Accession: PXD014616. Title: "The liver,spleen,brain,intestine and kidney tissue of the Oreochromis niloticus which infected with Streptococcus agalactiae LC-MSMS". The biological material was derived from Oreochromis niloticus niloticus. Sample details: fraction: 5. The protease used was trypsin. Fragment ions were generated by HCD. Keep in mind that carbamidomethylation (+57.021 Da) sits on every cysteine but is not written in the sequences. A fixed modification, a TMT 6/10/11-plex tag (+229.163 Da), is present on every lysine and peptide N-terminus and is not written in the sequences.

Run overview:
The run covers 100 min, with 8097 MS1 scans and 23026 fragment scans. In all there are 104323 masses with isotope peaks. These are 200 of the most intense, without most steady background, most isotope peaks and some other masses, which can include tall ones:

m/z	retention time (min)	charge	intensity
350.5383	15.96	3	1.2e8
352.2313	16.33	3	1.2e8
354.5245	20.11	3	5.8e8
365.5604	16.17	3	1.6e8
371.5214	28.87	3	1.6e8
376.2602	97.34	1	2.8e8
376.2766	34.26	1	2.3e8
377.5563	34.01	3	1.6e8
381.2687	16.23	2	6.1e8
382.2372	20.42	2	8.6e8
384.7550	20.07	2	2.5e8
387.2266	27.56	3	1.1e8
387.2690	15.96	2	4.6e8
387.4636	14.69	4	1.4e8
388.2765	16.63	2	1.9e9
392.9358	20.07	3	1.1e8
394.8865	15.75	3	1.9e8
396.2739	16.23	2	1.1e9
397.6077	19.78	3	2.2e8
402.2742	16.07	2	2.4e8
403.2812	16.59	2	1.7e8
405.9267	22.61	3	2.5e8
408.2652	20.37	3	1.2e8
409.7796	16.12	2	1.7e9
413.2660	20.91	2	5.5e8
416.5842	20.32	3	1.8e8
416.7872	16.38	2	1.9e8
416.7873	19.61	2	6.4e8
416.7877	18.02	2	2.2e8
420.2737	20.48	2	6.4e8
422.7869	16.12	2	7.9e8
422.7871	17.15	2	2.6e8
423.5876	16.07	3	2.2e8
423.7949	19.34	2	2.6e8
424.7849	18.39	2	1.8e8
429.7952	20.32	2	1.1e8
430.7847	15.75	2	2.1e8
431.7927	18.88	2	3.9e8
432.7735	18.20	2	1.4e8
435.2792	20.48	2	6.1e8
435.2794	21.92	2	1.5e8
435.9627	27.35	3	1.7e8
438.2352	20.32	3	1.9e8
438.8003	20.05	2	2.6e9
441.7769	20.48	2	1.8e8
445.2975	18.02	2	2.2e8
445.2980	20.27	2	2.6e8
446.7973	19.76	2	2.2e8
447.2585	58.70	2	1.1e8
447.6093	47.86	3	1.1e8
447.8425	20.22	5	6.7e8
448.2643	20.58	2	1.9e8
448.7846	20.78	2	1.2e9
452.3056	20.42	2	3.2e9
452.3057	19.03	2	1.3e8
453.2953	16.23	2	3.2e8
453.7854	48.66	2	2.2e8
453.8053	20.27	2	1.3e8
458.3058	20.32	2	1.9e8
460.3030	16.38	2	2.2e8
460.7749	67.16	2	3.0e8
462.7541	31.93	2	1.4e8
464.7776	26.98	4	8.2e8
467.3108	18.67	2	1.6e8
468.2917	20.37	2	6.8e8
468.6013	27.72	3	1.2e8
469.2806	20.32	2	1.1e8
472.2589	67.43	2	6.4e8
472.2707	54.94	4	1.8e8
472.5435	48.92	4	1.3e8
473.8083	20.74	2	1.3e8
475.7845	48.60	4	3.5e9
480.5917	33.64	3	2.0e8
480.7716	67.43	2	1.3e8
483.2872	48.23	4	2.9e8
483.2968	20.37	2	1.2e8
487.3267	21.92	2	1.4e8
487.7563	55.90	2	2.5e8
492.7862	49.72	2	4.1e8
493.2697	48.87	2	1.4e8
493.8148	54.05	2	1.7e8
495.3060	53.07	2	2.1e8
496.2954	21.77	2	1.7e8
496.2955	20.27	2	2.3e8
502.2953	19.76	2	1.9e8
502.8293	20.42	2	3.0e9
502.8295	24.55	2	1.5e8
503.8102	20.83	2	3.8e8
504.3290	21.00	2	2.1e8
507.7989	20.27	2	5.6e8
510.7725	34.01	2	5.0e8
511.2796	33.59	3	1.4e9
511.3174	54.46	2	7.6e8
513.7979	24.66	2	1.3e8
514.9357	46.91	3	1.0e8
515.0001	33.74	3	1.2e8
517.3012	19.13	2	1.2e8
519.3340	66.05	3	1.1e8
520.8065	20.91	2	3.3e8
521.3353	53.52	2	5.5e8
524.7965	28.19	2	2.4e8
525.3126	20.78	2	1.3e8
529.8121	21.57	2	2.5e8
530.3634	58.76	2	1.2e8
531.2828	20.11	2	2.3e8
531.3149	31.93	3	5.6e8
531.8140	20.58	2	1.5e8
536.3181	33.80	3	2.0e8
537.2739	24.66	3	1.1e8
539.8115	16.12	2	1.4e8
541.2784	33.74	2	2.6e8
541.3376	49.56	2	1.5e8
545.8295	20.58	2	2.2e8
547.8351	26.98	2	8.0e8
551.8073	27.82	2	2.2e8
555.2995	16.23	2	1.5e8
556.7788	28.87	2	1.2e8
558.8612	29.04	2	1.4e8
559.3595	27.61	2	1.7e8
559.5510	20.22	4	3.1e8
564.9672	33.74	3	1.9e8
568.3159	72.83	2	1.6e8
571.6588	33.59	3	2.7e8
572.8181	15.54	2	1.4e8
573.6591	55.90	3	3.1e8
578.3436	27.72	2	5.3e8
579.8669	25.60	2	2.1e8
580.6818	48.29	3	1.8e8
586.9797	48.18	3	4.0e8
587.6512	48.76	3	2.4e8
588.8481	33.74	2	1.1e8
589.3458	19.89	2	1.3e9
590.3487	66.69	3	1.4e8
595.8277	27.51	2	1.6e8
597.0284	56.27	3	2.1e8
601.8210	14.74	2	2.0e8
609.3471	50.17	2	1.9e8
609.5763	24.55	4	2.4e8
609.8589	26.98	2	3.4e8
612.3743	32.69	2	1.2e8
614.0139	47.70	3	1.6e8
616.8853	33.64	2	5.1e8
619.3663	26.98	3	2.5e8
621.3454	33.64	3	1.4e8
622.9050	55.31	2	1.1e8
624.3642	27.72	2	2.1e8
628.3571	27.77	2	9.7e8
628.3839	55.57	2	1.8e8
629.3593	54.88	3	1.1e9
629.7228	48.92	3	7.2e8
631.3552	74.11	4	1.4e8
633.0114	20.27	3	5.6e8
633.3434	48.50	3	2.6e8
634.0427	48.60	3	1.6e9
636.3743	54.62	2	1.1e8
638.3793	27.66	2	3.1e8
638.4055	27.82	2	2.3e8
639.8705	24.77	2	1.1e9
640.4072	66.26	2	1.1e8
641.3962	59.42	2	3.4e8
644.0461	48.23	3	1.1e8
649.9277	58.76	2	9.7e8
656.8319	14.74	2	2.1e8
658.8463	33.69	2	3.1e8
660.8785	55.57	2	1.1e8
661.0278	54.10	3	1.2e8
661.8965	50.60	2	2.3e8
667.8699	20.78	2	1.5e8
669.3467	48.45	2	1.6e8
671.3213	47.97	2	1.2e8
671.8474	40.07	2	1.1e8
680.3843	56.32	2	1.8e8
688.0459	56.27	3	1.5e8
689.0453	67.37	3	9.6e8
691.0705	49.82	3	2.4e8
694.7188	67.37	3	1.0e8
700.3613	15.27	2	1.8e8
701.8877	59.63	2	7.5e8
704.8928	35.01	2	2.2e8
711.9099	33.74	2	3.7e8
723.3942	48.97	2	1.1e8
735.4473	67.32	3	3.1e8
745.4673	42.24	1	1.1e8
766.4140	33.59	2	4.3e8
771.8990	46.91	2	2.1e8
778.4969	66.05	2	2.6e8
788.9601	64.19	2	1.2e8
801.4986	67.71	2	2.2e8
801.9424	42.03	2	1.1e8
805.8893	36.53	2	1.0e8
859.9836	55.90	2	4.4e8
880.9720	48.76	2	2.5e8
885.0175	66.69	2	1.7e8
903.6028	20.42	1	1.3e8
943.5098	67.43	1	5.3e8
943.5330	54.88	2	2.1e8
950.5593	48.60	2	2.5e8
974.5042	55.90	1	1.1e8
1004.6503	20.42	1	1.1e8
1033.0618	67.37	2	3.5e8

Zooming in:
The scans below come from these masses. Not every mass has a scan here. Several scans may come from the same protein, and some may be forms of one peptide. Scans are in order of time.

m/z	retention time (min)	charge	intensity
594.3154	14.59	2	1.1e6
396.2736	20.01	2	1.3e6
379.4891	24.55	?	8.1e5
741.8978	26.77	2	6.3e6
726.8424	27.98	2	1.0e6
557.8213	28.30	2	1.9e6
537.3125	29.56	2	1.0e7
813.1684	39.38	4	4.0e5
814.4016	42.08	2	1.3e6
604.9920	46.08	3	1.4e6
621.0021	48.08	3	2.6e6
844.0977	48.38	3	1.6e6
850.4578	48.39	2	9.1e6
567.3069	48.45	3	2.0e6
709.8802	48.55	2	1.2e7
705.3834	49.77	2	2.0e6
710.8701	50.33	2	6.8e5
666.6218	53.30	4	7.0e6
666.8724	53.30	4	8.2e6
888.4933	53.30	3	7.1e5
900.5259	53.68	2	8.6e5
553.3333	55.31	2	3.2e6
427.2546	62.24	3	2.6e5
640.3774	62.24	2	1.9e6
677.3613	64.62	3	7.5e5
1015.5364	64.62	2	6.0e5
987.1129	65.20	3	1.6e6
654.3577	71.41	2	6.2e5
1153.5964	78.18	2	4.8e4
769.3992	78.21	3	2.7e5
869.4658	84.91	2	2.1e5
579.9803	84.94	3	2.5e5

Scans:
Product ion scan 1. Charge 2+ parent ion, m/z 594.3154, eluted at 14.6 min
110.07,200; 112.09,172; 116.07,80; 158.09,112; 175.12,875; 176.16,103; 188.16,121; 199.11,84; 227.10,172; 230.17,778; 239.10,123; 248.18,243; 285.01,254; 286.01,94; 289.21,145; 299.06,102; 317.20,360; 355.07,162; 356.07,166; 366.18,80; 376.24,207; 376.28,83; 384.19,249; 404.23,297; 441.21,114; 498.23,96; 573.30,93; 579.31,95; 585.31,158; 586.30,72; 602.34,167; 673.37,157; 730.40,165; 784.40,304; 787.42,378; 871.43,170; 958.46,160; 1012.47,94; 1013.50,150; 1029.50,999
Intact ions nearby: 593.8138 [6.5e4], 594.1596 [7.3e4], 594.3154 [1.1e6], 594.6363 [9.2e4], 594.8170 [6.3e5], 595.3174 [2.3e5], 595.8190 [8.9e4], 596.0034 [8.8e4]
Potential peptides:
1) SSPTAGGPER - very strong
From: Microtubule-associated protein 6b (map6b, I3JYW5)
Interpreted peaks:
112.09  Imm-R-17
158.09  y1-17
175.12  y1
199.11  internal-PT
227.10  internal-PE
230.17  tag ion
289.21  a1
317.20  b1
376.24  a2
384.19  y3-17
404.23  b2
441.21  y4-17
498.23  y5-17
585.31  prec-18(2+)
586.30  y6
602.34  b4
673.37  b5
730.40  b6
784.40  y8
787.42  b7
871.43  y9
1013.50  b9

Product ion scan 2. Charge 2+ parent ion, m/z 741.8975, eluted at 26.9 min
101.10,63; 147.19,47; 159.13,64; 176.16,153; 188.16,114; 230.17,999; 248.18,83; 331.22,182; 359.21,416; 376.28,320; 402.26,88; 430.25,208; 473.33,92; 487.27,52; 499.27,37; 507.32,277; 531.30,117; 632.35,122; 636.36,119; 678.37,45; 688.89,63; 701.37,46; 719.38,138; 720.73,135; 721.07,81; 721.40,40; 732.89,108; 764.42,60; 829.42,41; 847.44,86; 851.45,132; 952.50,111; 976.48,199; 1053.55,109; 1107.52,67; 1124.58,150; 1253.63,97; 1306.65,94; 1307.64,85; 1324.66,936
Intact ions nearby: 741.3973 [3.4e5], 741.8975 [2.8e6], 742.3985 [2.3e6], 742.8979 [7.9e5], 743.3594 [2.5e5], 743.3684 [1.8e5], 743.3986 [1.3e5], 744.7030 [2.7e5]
Potential peptides:
1) EATTSQEMK - very strong
From: Betaine--homocysteine S-methyltransferase 1 (LOC100705436, I3KAP1)
Interpreted peaks:
230.17  tag ion
331.22  a1
359.21  b1
376.28  y1
402.26  a2
430.25  b2
507.32  y2
531.30  b3
632.35  b4
636.36  y3
701.37  b5-18
719.38  b5
732.89  prec-18(2+)
764.42  y4
829.42  b6-18
847.44  b6
851.45  y5
952.50  y6
976.48  b7
1053.55  y7
1107.52  b8
1124.58  y8

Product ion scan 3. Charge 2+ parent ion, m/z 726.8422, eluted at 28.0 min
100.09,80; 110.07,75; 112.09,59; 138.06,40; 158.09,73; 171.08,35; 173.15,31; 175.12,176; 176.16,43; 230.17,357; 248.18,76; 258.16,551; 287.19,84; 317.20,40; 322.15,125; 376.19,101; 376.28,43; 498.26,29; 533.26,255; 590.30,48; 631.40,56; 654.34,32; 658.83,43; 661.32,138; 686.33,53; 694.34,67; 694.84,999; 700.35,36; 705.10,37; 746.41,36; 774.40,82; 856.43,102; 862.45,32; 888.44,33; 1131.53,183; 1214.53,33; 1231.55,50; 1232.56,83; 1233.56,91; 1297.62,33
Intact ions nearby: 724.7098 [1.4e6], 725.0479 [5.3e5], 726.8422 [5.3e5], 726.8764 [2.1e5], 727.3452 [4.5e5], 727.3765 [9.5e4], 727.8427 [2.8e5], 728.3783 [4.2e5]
Potential peptides:
1) GMDQINQDM(ox)R - very strong
From: Synaptosomal-associated protein (snap23, I3IX08)
Interpreted peaks:
112.09  Imm-R-17
158.09  y1-17
175.12  y1
230.17  tag ion
258.16  y2-64
287.19  b1
322.15  y2
533.26  b3
661.32  b4
694.84  prec-64(2+)
746.41  a5
774.40  b5
856.43  y7-64
888.44  b6
1131.53  b8

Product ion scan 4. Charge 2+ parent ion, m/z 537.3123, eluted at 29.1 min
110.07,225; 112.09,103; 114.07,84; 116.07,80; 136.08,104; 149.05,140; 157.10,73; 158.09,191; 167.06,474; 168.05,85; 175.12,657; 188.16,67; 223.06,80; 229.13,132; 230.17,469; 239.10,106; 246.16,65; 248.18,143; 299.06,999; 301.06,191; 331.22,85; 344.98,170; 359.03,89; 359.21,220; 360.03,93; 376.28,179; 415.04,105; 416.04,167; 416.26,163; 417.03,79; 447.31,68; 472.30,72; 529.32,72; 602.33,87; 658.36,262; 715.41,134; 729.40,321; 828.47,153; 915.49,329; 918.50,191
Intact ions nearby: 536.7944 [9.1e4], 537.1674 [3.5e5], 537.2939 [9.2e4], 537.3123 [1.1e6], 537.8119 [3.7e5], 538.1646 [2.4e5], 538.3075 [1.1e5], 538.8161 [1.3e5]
Potential peptides:
1) EIGEAVAR - very strong
From: Sorbin and SH3 domain containing 2 (SORBS2, A0A669EC57)
Interpreted peaks:
112.09  Imm-R-17
158.09  y1-17
175.12  y1
229.13  y2-17
230.17  tag ion
246.16  y2
331.22  a1
359.21  b1
416.26  y4
472.30  b2
529.32  b3
602.33  y6
658.36  b4
715.41  y7
729.40  b5
828.47  b6

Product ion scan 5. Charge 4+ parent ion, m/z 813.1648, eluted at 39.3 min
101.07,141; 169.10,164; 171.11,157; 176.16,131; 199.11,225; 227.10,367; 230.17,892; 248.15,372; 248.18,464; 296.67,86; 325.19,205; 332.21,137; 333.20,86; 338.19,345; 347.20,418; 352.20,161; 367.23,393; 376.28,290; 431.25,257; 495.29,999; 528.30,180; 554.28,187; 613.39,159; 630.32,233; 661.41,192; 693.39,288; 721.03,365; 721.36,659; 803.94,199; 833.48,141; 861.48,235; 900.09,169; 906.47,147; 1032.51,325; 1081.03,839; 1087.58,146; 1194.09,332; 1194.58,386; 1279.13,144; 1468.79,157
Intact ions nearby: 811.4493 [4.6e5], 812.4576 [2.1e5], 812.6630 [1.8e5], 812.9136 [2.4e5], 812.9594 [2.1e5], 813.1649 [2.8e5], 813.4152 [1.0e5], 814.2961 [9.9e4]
Potential peptides:
1) HQPTPAPEPPQKDDSEEYISSSPPR at M+2 - strong
From: Death-associated protein (DAP, A0A669BV04)
Interpreted peaks:
101.07  Imm-Q
169.10  internal-PA
171.11  internal-PT-28
199.11  internal-PT
227.10  internal-PE
230.17  tag ion
248.15  b2(2+)
296.67  b3(2+)
338.19  b4-18(2+)
347.20  b4(2+)
352.20  y3-17
367.23  b1
431.25  b6(2+)
495.29  b2
630.32  y6
693.39  b4
721.03  y17(3+)
721.36  y17(3+) 13C
833.48  a6
861.48  b6
906.47  y8
1032.51  y16(2+)
1081.03  y17(2+)
1087.58  b8
1194.09  y19(2+)

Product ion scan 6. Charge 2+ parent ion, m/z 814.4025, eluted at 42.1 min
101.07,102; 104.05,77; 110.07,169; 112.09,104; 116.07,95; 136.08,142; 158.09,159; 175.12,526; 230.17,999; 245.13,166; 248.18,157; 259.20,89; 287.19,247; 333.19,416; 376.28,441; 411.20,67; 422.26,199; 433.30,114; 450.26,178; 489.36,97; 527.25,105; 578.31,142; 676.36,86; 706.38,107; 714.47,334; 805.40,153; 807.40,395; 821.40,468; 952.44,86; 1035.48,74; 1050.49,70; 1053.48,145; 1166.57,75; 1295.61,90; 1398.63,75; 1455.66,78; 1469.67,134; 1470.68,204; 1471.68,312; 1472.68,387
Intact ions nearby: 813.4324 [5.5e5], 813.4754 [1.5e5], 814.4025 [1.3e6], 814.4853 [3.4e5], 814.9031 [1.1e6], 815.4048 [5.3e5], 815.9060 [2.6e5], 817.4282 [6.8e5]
Potential peptides:
1) GYQQDMTLEASR - very strong
From: Serine/threonine-protein phosphatase 2A 55 kDa regulatory subunit B (ppp2r2aa, I3JX43)
Interpreted peaks:
101.07  Imm-Q
104.05  Imm-M
112.09  Imm-R-17
136.08  Imm-Y
158.09  y1-17
175.12  y1
230.17  tag ion
245.13  y2-17
259.20  a1
287.19  b1
333.19  y3
422.26  a2
450.26  b2
578.31  b3
676.36  y6
706.38  b4
805.40  prec-18(2+)
807.40  y7
821.40  b5
952.44  b6
1035.48  b7-18
1050.49  y9
1053.48  b7
1166.57  b8
1295.61  b9

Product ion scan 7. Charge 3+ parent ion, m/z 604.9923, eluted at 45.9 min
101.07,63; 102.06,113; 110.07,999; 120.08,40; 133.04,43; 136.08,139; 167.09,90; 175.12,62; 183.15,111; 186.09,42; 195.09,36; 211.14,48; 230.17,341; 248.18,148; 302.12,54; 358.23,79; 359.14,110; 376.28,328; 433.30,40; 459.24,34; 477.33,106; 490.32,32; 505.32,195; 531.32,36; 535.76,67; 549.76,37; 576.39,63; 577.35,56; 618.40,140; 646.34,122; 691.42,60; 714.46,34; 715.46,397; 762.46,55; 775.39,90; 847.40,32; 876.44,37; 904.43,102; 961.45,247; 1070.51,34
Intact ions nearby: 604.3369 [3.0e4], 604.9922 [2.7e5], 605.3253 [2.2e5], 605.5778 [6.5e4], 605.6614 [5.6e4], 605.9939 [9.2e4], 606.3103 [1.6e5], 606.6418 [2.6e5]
Potential peptides:
1) GLMDEEGHPLEK - very strong
From: Rapunzel 2 (rpz2, I3KYA3)
Interpreted peaks:
102.06  Imm-E
110.07  Imm-H
167.09  internal-GH-28
183.15  internal-PL-28
195.09  internal-GH
211.14  internal-PL
230.17  tag ion
358.23  y4(2+)
376.28  y1
505.32  y2
531.32  b3
549.76  b8(2+)
618.40  y3
646.34  b4
715.46  y4
775.39  b5
876.44  a6
904.43  b6
961.45  b7

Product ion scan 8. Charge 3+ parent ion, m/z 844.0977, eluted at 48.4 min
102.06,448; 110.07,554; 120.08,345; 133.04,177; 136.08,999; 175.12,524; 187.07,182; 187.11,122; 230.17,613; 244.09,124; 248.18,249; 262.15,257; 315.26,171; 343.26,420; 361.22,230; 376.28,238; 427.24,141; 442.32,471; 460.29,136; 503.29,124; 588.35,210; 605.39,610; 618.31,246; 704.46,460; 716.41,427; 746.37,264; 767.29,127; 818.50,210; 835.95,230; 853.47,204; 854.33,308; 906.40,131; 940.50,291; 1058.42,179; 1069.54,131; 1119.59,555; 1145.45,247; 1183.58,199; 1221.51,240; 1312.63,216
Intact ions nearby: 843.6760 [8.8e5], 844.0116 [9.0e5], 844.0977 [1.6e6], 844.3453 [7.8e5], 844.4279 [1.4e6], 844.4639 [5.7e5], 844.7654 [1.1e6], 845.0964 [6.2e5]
Potential peptides:
1) LVYVNGEDVENESHQQVVSR - very strong
From: Na(+)/H(+) exchange regulatory cofactor NHE-RF1 (NHERF1, I3KTJ6)
Interpreted peaks:
102.06  Imm-E
110.07  Imm-H
136.08  Imm-Y
175.12  y1
187.07  internal-GE
187.11  internal-VS
230.17  tag ion
244.09  internal-EN
262.15  y2
315.26  a1
343.26  b1
361.22  y3
427.24  y7(2+)
442.32  b2
460.29  y4
588.35  y5
605.39  b3
704.46  b4
716.41  y6
818.50  b5
853.47  y7
940.50  y8
1069.54  y9
1119.59  b8
1183.58  y10
1312.63  y11

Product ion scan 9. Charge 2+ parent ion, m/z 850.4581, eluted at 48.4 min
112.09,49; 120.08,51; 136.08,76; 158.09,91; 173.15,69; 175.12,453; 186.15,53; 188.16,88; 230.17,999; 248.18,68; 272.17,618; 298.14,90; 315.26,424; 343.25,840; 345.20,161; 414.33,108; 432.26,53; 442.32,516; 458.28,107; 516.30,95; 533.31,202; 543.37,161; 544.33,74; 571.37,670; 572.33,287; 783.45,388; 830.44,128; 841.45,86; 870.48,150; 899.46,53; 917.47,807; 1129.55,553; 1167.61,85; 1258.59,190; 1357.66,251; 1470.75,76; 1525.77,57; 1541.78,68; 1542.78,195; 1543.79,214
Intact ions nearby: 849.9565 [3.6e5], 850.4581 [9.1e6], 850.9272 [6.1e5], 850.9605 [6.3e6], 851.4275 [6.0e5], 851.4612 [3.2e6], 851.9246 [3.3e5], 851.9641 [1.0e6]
Potential peptides:
1) LVEPDSPAETSGLR - very strong
From: Na(+)/H(+) exchange regulatory cofactor NHE-RF1 (NHERF1, I3KTJ6)
Interpreted peaks:
112.09  Imm-R-17
158.09  y1-17
175.12  y1
230.17  tag ion
298.14  internal-PAE
315.26  a1
343.25  b1
414.33  a2
432.26  y4
442.32  b2
533.31  y5
543.37  a3
571.37  b3
783.45  b5
830.44  y8
841.45  prec-18(2+)
870.48  b6
899.46  y9-18
917.47  y9
1129.55  y11
1167.61  b9
1258.59  y12
1357.66  y13

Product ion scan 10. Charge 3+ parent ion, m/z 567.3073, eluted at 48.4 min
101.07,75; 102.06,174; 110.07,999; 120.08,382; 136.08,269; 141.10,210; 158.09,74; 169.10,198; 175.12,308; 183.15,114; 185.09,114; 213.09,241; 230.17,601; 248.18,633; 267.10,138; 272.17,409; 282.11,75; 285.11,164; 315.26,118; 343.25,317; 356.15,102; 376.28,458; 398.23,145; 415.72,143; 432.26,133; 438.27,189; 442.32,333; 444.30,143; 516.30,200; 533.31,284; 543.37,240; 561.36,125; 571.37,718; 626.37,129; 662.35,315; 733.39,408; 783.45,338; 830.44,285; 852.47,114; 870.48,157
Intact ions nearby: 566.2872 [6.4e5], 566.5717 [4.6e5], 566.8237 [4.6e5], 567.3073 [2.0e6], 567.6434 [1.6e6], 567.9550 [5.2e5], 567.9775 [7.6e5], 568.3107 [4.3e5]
The same neutral mass as scan 9, in a different charge state and at about the same time. Recurring here: that scan's b2, b3, b5, b6, y1, y4, y5 and y8.
Potential peptides:
1) LVEPDSPAETSGLR - very strong
From: Na(+)/H(+) exchange regulatory cofactor NHE-RF1 (NHERF1, I3KTJ6)
Interpreted peaks:
102.06  Imm-E
141.10  internal-PA-28
158.09  y1-17
169.10  internal-PA
175.12  y1
185.09  internal-SP
213.09  internal-PD
230.17  tag ion
315.26  a1
343.25  b1
415.72  y8(2+)
432.26  y4
442.32  b2
533.31  y5
543.37  a3
571.37  b3
662.35  y6
733.39  y7
783.45  b5
830.44  y8
852.47  b6-18
870.48  b6

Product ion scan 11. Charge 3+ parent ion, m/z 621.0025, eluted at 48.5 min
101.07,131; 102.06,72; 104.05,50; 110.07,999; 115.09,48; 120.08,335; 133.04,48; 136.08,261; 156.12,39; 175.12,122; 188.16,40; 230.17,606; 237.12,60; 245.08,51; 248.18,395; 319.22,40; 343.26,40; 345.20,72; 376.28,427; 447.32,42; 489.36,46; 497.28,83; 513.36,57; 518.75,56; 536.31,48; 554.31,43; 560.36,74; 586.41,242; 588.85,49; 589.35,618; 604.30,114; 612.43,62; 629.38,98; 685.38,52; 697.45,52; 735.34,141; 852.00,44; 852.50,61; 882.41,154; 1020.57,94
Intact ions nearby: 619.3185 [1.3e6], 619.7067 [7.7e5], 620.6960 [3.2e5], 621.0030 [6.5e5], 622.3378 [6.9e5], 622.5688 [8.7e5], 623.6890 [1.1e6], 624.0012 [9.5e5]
Potential peptides:
1) NMEMFHQQPLK - strong
From: Signal transducer and activator of transcription (stat6, I3K1M6)
Interpreted peaks:
101.07  Imm-Q
102.06  Imm-E
104.05  Imm-M
110.07  Imm-H
120.08  Imm-F
230.17  tag ion
376.28  y1
489.36  y2
586.41  y3
604.30  b3
697.45  y4-17
735.34  b4
882.41  b5

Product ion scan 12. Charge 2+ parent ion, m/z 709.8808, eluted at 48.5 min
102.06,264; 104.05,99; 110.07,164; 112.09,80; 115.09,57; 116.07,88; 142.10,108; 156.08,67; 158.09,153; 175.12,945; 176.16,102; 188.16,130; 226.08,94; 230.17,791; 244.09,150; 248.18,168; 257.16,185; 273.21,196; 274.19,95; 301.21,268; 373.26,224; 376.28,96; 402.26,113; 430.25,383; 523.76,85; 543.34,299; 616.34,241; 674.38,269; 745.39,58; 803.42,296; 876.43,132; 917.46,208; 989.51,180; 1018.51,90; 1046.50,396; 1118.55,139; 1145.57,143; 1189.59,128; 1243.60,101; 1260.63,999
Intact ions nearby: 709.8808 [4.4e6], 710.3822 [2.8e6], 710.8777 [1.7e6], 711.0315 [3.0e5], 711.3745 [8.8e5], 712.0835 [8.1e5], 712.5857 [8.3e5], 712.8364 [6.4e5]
Potential peptides:
1) AELMENEVVR - very strong
From: Microsomal glutathione S-transferase 1 (LOC109194535, I3JNZ6)
Interpreted peaks:
102.06  Imm-E
104.05  Imm-M
112.09  Imm-R-17
158.09  y1-17
175.12  y1
226.08  internal-EN-18
230.17  tag ion
244.09  internal-EN
257.16  y2-17
273.21  a1
274.19  y2
301.21  b1
373.26  y3
402.26  a2
430.25  b2
543.34  b3
616.34  y5
674.38  b4
745.39  y6
803.42  b5
876.43  y7
917.46  b6
989.51  y8
1018.51  a7
1046.50  b7
1118.55  y9
1145.57  b8

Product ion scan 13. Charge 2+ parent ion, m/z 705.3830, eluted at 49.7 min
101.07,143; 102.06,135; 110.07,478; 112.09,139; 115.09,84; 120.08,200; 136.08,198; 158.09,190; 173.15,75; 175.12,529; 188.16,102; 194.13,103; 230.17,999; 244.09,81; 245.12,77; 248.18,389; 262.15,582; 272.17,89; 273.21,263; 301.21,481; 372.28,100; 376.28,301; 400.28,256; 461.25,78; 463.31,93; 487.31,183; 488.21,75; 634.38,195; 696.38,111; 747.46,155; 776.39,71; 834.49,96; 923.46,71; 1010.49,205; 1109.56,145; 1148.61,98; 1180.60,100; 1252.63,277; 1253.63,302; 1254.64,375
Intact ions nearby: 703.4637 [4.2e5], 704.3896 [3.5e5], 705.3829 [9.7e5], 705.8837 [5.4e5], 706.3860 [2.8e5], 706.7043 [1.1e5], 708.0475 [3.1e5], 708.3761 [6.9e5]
Potential peptides:
1) AVSFLSANESR - very strong
From: Inner nuclear membrane protein Man1 (LEMD3, A0A669CIR3)
Interpreted peaks:
102.06  Imm-E
112.09  Imm-R-17
120.08  Imm-F
158.09  y1-17
175.12  y1
230.17  tag ion
244.09  internal-NE
245.12  y2-17
262.15  y2
273.21  a1
301.21  b1
372.28  a2
400.28  b2
487.31  b3
488.21  y4-17
634.38  b4
696.38  prec-18(2+)
747.46  b5
776.39  y7
834.49  b6
923.46  y8
1010.49  y9
1109.56  y10
1148.61  b9

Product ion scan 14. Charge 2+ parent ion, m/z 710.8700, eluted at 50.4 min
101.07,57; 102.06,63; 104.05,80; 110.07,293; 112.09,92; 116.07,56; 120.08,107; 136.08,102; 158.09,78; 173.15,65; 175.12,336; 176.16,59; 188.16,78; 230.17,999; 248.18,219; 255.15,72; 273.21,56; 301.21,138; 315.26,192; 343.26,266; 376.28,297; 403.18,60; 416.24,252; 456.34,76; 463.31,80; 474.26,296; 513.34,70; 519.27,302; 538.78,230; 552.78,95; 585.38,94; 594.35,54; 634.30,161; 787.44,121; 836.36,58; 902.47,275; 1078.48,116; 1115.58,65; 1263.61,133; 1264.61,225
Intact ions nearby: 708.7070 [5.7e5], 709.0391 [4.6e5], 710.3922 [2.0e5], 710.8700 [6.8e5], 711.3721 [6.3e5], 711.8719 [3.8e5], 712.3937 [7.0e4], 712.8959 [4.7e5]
Potential peptides:
1) LLESDDVNMR - very strong
From: Interferon-related developmental regulator 1 (IFRD1, I3KJ52)
Interpreted peaks:
102.06  Imm-E
104.05  Imm-M
112.09  Imm-R-17
158.09  y1-17
175.12  y1
230.17  tag ion
315.26  a1
343.26  b1
403.18  y3-17
456.34  b2
519.27  y4
585.38  b3
634.30  y5
787.44  b5
836.36  y7
902.47  b6
1078.48  y9
1115.58  b8

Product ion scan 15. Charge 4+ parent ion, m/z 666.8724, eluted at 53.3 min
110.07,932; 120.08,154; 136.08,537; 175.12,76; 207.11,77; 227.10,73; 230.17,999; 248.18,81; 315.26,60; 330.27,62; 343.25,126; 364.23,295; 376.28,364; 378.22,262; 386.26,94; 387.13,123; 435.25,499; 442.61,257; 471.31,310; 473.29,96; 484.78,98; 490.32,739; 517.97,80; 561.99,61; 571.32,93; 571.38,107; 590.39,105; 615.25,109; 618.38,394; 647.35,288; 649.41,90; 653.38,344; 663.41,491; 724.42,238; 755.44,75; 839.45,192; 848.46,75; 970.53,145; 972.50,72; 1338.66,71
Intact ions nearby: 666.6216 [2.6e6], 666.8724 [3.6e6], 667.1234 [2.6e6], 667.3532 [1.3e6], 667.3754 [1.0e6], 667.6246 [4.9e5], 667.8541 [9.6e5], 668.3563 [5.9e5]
Potential peptides:
1) IQFHNVKPECLDAYNK at M+1 - very strong
From: Nipsnap homolog 2 (NIPSNAP2, A0A669AYE2)
Interpreted peaks:
110.07  Imm-H
120.08  Imm-F
136.08  Imm-Y
227.10  internal-PE
230.17  tag ion
315.26  a1
343.25  b1
376.28  y1
378.22  b4(2+)
387.13  internal-PEC
435.25  b5(2+)
442.61  b7(3+)
471.31  b2
473.29  y2-17
484.78  b6(2+)
490.32  y2
517.97  b9(3+)
571.32  b10(3+)
571.38  internal-NVK
590.39  a3
615.25  internal-PECLD
618.38  b3
647.35  b12(3+)
653.38  y3
663.41  b7(2+)
724.42  y4
755.44  b4
839.45  y5
848.46  y10(2+)
970.53  b12(2+)
1338.66  y9

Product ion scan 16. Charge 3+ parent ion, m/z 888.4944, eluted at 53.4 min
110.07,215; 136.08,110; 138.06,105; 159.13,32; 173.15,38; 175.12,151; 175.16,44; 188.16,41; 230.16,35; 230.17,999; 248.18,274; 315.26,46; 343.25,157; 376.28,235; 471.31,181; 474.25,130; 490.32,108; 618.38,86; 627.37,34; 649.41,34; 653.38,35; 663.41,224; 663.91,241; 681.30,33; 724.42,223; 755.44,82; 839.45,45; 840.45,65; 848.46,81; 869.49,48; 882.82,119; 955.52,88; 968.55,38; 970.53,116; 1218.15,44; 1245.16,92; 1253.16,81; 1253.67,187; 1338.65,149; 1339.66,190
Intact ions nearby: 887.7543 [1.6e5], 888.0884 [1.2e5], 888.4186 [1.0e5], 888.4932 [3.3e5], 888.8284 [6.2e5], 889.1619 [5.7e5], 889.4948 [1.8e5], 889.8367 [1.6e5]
Potential peptides:
1) IQFHNVKPECLDAYNK - very strong
From: Nipsnap homolog 2 (NIPSNAP2, A0A669AYE2)
Interpreted peaks:
110.07  Imm-H
136.08  Imm-Y
230.17  tag ion
315.26  a1
343.25  b1
376.28  y1
471.31  b2
490.32  y2
618.38  b3
653.38  y3
663.41  b7(2+)
663.91  b7(2+) 13C
724.42  y4
755.44  b4
839.45  y5
848.46  y10(2+)
869.49  b5
882.82  prec-17(3+)
968.55  b6
970.53  b12(2+)
1338.65  y9
1339.66  y9 13C

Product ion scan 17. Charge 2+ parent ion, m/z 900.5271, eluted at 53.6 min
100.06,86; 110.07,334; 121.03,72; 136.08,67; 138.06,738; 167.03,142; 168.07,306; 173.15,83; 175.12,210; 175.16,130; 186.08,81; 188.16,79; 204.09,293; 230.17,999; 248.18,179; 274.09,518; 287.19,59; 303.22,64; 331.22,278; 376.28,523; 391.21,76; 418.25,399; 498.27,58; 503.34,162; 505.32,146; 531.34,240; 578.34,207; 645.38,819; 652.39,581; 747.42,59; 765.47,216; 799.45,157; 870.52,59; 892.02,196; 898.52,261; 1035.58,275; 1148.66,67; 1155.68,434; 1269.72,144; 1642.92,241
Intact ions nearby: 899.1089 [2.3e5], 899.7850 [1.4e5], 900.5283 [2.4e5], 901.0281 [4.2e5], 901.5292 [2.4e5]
Potential peptides:
1) TSINPGVHIFEK - very strong
From: Phosphotransferase (LOC100690676, I3KHQ9)
Interpreted peaks:
110.07  Imm-H
230.17  tag ion
303.22  a1
331.22  b1
376.28  y1
391.21  internal-PGVH
418.25  b2
503.34  a3
505.32  y2
531.34  b3
578.34  y8(2+)
645.38  b4
652.39  y3
765.47  y4
799.45  b6
870.52  a7
892.02  prec-17(2+)
898.52  b7
1035.58  b8
1148.66  b9
1155.68  y8
1269.72  y9

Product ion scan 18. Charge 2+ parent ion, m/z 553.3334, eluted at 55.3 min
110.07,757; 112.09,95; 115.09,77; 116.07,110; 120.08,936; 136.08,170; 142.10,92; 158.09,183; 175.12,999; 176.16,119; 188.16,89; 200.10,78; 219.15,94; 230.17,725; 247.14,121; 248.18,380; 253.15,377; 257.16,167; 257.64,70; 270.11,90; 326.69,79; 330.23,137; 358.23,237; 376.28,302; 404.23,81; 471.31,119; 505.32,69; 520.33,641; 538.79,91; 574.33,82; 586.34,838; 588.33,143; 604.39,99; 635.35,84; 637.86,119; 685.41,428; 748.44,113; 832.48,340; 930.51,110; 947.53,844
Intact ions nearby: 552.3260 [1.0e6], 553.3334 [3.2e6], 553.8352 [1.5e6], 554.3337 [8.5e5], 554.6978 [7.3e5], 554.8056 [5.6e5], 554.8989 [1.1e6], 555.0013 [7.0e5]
Potential peptides:
1) QLDVFVR - very strong
From: Betaine--homocysteine S-methyltransferase 1 (LOC100705436, I3KAP1)
Interpreted peaks:
112.09  Imm-R-17
120.08  Imm-F
158.09  y1-17
175.12  y1
219.15  internal-VF-28
230.17  tag ion
247.14  internal-VF
257.16  y2-17
330.23  a1
358.23  b1
404.23  y3-17
471.31  b2
520.33  y4
586.34  b3
635.35  y5
685.41  b4
748.44  y6
832.48  b5

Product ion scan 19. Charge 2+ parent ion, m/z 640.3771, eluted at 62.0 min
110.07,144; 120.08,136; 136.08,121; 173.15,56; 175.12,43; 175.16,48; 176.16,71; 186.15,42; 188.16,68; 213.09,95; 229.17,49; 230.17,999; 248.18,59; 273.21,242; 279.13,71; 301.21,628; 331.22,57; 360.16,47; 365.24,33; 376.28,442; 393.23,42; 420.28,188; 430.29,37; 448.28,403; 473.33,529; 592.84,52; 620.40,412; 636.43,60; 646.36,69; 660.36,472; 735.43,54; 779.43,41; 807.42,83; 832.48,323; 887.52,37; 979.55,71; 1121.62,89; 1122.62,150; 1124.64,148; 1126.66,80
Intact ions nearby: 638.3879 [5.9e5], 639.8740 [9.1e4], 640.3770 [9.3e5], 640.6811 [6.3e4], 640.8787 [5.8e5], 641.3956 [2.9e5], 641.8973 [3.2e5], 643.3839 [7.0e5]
Potential peptides:
1) AFPDFPK - very strong
From: Adenine phosphoribosyltransferase (APRT, A0A669C271)
Interpreted peaks:
120.08  Imm-F
213.09  internal-PD
230.17  tag ion
273.21  a1
301.21  b1
360.16  internal-FPD
376.28  y1
420.28  a2
448.28  b2
473.33  y2
620.40  y3
660.36  b4
735.43  y4
779.43  a5
807.42  b5
832.48  y5
979.55  y6

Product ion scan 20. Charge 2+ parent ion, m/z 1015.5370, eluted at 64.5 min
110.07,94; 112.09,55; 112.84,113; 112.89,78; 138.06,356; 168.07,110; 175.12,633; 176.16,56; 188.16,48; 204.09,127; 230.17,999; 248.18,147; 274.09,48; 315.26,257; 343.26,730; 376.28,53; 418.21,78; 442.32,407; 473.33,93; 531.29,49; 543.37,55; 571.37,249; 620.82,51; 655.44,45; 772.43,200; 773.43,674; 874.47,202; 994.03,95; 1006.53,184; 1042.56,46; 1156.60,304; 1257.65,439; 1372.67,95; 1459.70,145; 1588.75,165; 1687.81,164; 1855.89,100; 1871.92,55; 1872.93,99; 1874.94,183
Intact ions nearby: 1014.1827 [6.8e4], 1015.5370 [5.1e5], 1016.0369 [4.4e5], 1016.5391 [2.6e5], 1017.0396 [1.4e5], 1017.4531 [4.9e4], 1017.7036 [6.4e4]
Potential peptides:
1) LVESDTPASEAGLLAGDR - very strong
From: a variant or close relative of Na(+)/H(+) exchange regulatory cofactor NHE-RF1 (NHERF1, I3KTJ6)
Interpreted peaks:
112.09  Imm-R-17
175.12  y1
230.17  tag ion
315.26  a1
343.26  b1
418.21  y4
442.32  b2
531.29  y5
543.37  a3
571.37  b3
620.82  y13-17(2+)
772.43  y8
773.43  b5
874.47  b6
1006.53  prec-18(2+)
1042.56  b8
1156.60  y12
1257.65  y13
1372.67  y14
1459.70  y15
1588.75  y16
1687.81  y17

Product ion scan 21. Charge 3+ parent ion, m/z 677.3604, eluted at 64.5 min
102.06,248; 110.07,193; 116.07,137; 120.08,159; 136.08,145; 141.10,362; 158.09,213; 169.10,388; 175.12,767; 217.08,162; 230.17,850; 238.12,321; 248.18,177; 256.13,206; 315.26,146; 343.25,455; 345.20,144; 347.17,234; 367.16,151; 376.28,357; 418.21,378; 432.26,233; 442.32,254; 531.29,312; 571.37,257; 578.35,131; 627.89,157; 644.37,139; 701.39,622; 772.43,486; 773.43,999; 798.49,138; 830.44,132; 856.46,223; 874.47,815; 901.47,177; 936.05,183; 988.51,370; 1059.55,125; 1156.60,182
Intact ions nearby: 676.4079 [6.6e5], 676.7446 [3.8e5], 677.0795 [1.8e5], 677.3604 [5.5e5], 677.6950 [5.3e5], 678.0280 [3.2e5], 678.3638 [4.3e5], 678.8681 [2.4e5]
The same neutral mass as scan 20, in a different charge state and at about the same time. Recurring here: scan 20's b3, b5, b6, y1, y4, y5, y8 and y12.
Potential peptides:
1) LVESDTPASEAGLLAGDR - very strong
From: a variant or close relative of Na(+)/H(+) exchange regulatory cofactor NHE-RF1 (NHERF1, I3KTJ6)
Interpreted peaks:
102.06  Imm-E
141.10  internal-PA-28
158.09  y1-17
169.10  internal-PA
175.12  y1
217.08  internal-ES
230.17  tag ion
238.12  internal-PAS-18
256.13  internal-PAS
315.26  a1
343.25  b1
347.17  y3
418.21  y4
442.32  b2
531.29  y5
571.37  b3
644.37  y6
701.39  y7
772.43  y8
773.43  b5
856.46  b6-18
874.47  b6
901.47  y9
988.51  y10
1059.55  y11
1156.60  y12

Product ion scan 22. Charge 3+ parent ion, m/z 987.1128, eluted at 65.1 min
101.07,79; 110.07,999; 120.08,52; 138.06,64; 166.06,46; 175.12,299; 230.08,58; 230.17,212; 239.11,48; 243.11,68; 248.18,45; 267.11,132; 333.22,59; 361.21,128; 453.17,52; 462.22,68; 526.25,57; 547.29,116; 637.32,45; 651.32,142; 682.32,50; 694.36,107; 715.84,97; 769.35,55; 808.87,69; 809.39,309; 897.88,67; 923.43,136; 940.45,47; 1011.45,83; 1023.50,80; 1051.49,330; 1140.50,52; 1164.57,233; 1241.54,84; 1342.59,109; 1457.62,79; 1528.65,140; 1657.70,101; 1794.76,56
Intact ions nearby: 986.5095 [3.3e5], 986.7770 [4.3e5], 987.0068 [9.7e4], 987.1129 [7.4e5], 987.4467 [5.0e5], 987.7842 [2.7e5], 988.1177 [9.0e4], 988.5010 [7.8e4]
Potential peptides: none found

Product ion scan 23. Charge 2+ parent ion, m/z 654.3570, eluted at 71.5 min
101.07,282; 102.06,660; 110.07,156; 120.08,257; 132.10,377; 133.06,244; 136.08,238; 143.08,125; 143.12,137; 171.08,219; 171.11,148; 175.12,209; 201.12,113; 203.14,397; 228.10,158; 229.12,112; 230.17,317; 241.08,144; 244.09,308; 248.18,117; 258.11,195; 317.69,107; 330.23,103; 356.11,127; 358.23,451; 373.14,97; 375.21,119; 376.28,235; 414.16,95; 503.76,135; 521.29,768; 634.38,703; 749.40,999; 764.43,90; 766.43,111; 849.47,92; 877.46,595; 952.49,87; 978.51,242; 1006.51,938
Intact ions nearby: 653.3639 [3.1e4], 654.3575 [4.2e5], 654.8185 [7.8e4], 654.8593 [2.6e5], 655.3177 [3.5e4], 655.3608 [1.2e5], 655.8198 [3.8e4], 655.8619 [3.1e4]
Potential peptides:
1) QYLDQEVAL - very strong
From: Reticulon (RTN4, A0A669BQH0)
Interpreted peaks:
101.07  Imm-Q
102.06  Imm-E
132.10  y1
136.08  Imm-Y
143.12  internal-VA-28
171.11  internal-VA
201.12  internal-LD-28
203.14  y2
229.12  internal-LD
230.17  tag ion
244.09  internal-DQ
258.11  internal-QE
330.23  a1
358.23  b1
373.14  internal-DQE
521.29  b2
634.38  b3
749.40  b4
849.47  a5
877.46  b5
978.51  a6
1006.51  b6

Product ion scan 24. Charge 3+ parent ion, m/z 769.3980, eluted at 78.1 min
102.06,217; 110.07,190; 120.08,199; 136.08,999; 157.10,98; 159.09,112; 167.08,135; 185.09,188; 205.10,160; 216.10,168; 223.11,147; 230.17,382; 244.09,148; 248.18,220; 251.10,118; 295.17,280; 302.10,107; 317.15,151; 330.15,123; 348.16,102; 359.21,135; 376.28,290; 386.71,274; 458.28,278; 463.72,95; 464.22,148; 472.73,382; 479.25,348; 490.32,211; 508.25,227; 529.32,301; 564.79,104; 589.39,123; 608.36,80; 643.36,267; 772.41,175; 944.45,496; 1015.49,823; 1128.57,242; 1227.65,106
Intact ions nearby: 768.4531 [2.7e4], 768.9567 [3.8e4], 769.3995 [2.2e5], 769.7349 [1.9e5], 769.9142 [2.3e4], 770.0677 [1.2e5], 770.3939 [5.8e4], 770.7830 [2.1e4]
Potential peptides:
1) EVANEGDALVAGGVSQTPSYL - very strong
From: Betaine--homocysteine S-methyltransferase 1 (LOC100705436, I3KAP1)
Interpreted peaks:
102.06  Imm-E
136.08  Imm-Y
157.10  internal-GV
167.08  internal-PS-18
185.09  internal-PS
216.10  internal-SQ
223.11  internal-SY-28
230.17  tag ion
244.09  internal-NE
251.10  internal-SY
295.17  y2
302.10  internal-EGD
317.15  internal-SQT
330.15  internal-PSY-18
348.16  internal-PSY
359.21  b1
458.28  b2
479.25  y4
529.32  b3
643.36  b4
772.41  b5
944.45  b7
1015.49  b8
1128.57  b9
1227.65  b10

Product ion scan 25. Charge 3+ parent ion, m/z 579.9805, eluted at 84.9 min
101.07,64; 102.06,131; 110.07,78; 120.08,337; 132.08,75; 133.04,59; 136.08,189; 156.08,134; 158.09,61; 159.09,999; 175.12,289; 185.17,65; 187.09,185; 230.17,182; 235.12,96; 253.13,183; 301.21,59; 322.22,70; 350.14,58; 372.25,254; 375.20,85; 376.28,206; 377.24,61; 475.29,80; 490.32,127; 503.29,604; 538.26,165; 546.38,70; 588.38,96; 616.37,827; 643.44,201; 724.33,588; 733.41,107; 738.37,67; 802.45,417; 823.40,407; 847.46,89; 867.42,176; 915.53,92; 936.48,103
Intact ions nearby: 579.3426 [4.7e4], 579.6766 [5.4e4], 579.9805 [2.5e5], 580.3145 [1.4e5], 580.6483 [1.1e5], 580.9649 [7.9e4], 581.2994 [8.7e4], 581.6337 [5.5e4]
Potential peptides:
1) AAMIWIVGEYAER - very strong
From: AP complex subunit beta (AP2B1, I3KLC9)
Interpreted peaks:
102.06  Imm-E
136.08  Imm-Y
158.09  y1-17
159.09  Imm-W
175.12  y1
230.17  tag ion
301.21  b1
350.14  internal-GEY
372.25  b2
375.20  y3
475.29  a3
503.29  b3
538.26  y4
588.38  a4
616.37  b4
724.33  y6
802.45  b5
823.40  y7
915.53  b6
936.48  y8

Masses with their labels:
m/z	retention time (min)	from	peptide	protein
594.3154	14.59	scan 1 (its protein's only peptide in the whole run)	SSPTAGGPER	map6b (rests on one peptide)
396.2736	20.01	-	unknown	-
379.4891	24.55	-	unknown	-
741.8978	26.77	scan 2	EATTSQEMK	Betaine--homocysteine S-methyltransferase 1 (I3KAP1)
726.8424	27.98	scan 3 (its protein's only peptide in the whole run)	GMDQINQDM(ox)R	snap23 (rests on one peptide)
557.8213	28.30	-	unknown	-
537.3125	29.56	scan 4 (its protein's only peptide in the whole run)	EIGEAVAR	SORBS2 (rests on one peptide)
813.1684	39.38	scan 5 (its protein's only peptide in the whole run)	HQPTPAPEPPQKDDSEEYISSSPPR at M+2	DAP (rests on one peptide)
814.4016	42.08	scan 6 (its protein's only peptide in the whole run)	GYQQDMTLEASR	ppp2r2aa (rests on one peptide)
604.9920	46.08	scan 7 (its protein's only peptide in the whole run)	GLMDEEGHPLEK	rpz2 (rests on one peptide)
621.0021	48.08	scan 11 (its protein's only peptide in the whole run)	NMEMFHQQPLK	stat6 (rests on one peptide)
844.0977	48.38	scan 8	LVYVNGEDVENESHQQVVSR	NHERF1
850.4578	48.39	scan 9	LVEPDSPAETSGLR	NHERF1
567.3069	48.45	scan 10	LVEPDSPAETSGLR	NHERF1
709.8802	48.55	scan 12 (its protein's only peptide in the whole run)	AELMENEVVR	Microsomal glutathione S-transferase 1 (I3JNZ6) (rests on one peptide)
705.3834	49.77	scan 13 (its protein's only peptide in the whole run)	AVSFLSANESR	LEMD3 (rests on one peptide)
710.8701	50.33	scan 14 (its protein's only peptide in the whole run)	LLESDDVNMR	IFRD1 (rests on one peptide)
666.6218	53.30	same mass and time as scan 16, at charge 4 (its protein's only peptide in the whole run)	IQFHNVKPECLDAYNK	NIPSNAP2 (rests on one peptide)
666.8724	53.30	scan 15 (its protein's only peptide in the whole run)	IQFHNVKPECLDAYNK at M+1	NIPSNAP2 (rests on one peptide)
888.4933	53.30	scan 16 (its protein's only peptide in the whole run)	IQFHNVKPECLDAYNK	NIPSNAP2 (rests on one peptide)
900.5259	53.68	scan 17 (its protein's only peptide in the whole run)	TSINPGVHIFEK	Phosphotransferase (I3KHQ9) (rests on one peptide)
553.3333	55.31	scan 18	QLDVFVR	Betaine--homocysteine S-methyltransferase 1 (I3KAP1)
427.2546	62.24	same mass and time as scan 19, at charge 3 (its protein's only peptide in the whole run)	AFPDFPK	APRT (rests on one peptide)
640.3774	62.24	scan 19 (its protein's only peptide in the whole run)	AFPDFPK	APRT (rests on one peptide)
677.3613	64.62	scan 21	LVESDTPASEAGLLAGDR	a variant or close relative of NHERF1
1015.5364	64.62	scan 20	LVESDTPASEAGLLAGDR	a variant or close relative of NHERF1
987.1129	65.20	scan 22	unknown	-
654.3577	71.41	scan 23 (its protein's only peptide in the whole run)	QYLDQEVAL	RTN4 (rests on one peptide)
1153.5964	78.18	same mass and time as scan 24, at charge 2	EVANEGDALVAGGVSQTPSYL	Betaine--homocysteine S-methyltransferase 1 (I3KAP1)
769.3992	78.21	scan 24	EVANEGDALVAGGVSQTPSYL	Betaine--homocysteine S-methyltransferase 1 (I3KAP1)
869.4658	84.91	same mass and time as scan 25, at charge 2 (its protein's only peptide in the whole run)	AAMIWIVGEYAER	AP2B1 (rests on one peptide)
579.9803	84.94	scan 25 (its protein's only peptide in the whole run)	AAMIWIVGEYAER	AP2B1 (rests on one peptide)

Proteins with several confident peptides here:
- Scans 2, 18 and 24: 3 peptides of Betaine--homocysteine S-methyltransferase 1 (LOC100705436, I3KAP1). These scans cover residues 102-122, 137-143 and 380-388 of its 414 residues.
- Scans 8, 9, 10, 20 and 21: 3 peptides of Na(+)/H(+) exchange regulatory cofactor NHE-RF1 (NHERF1, I3KTJ6) or of its close relatives.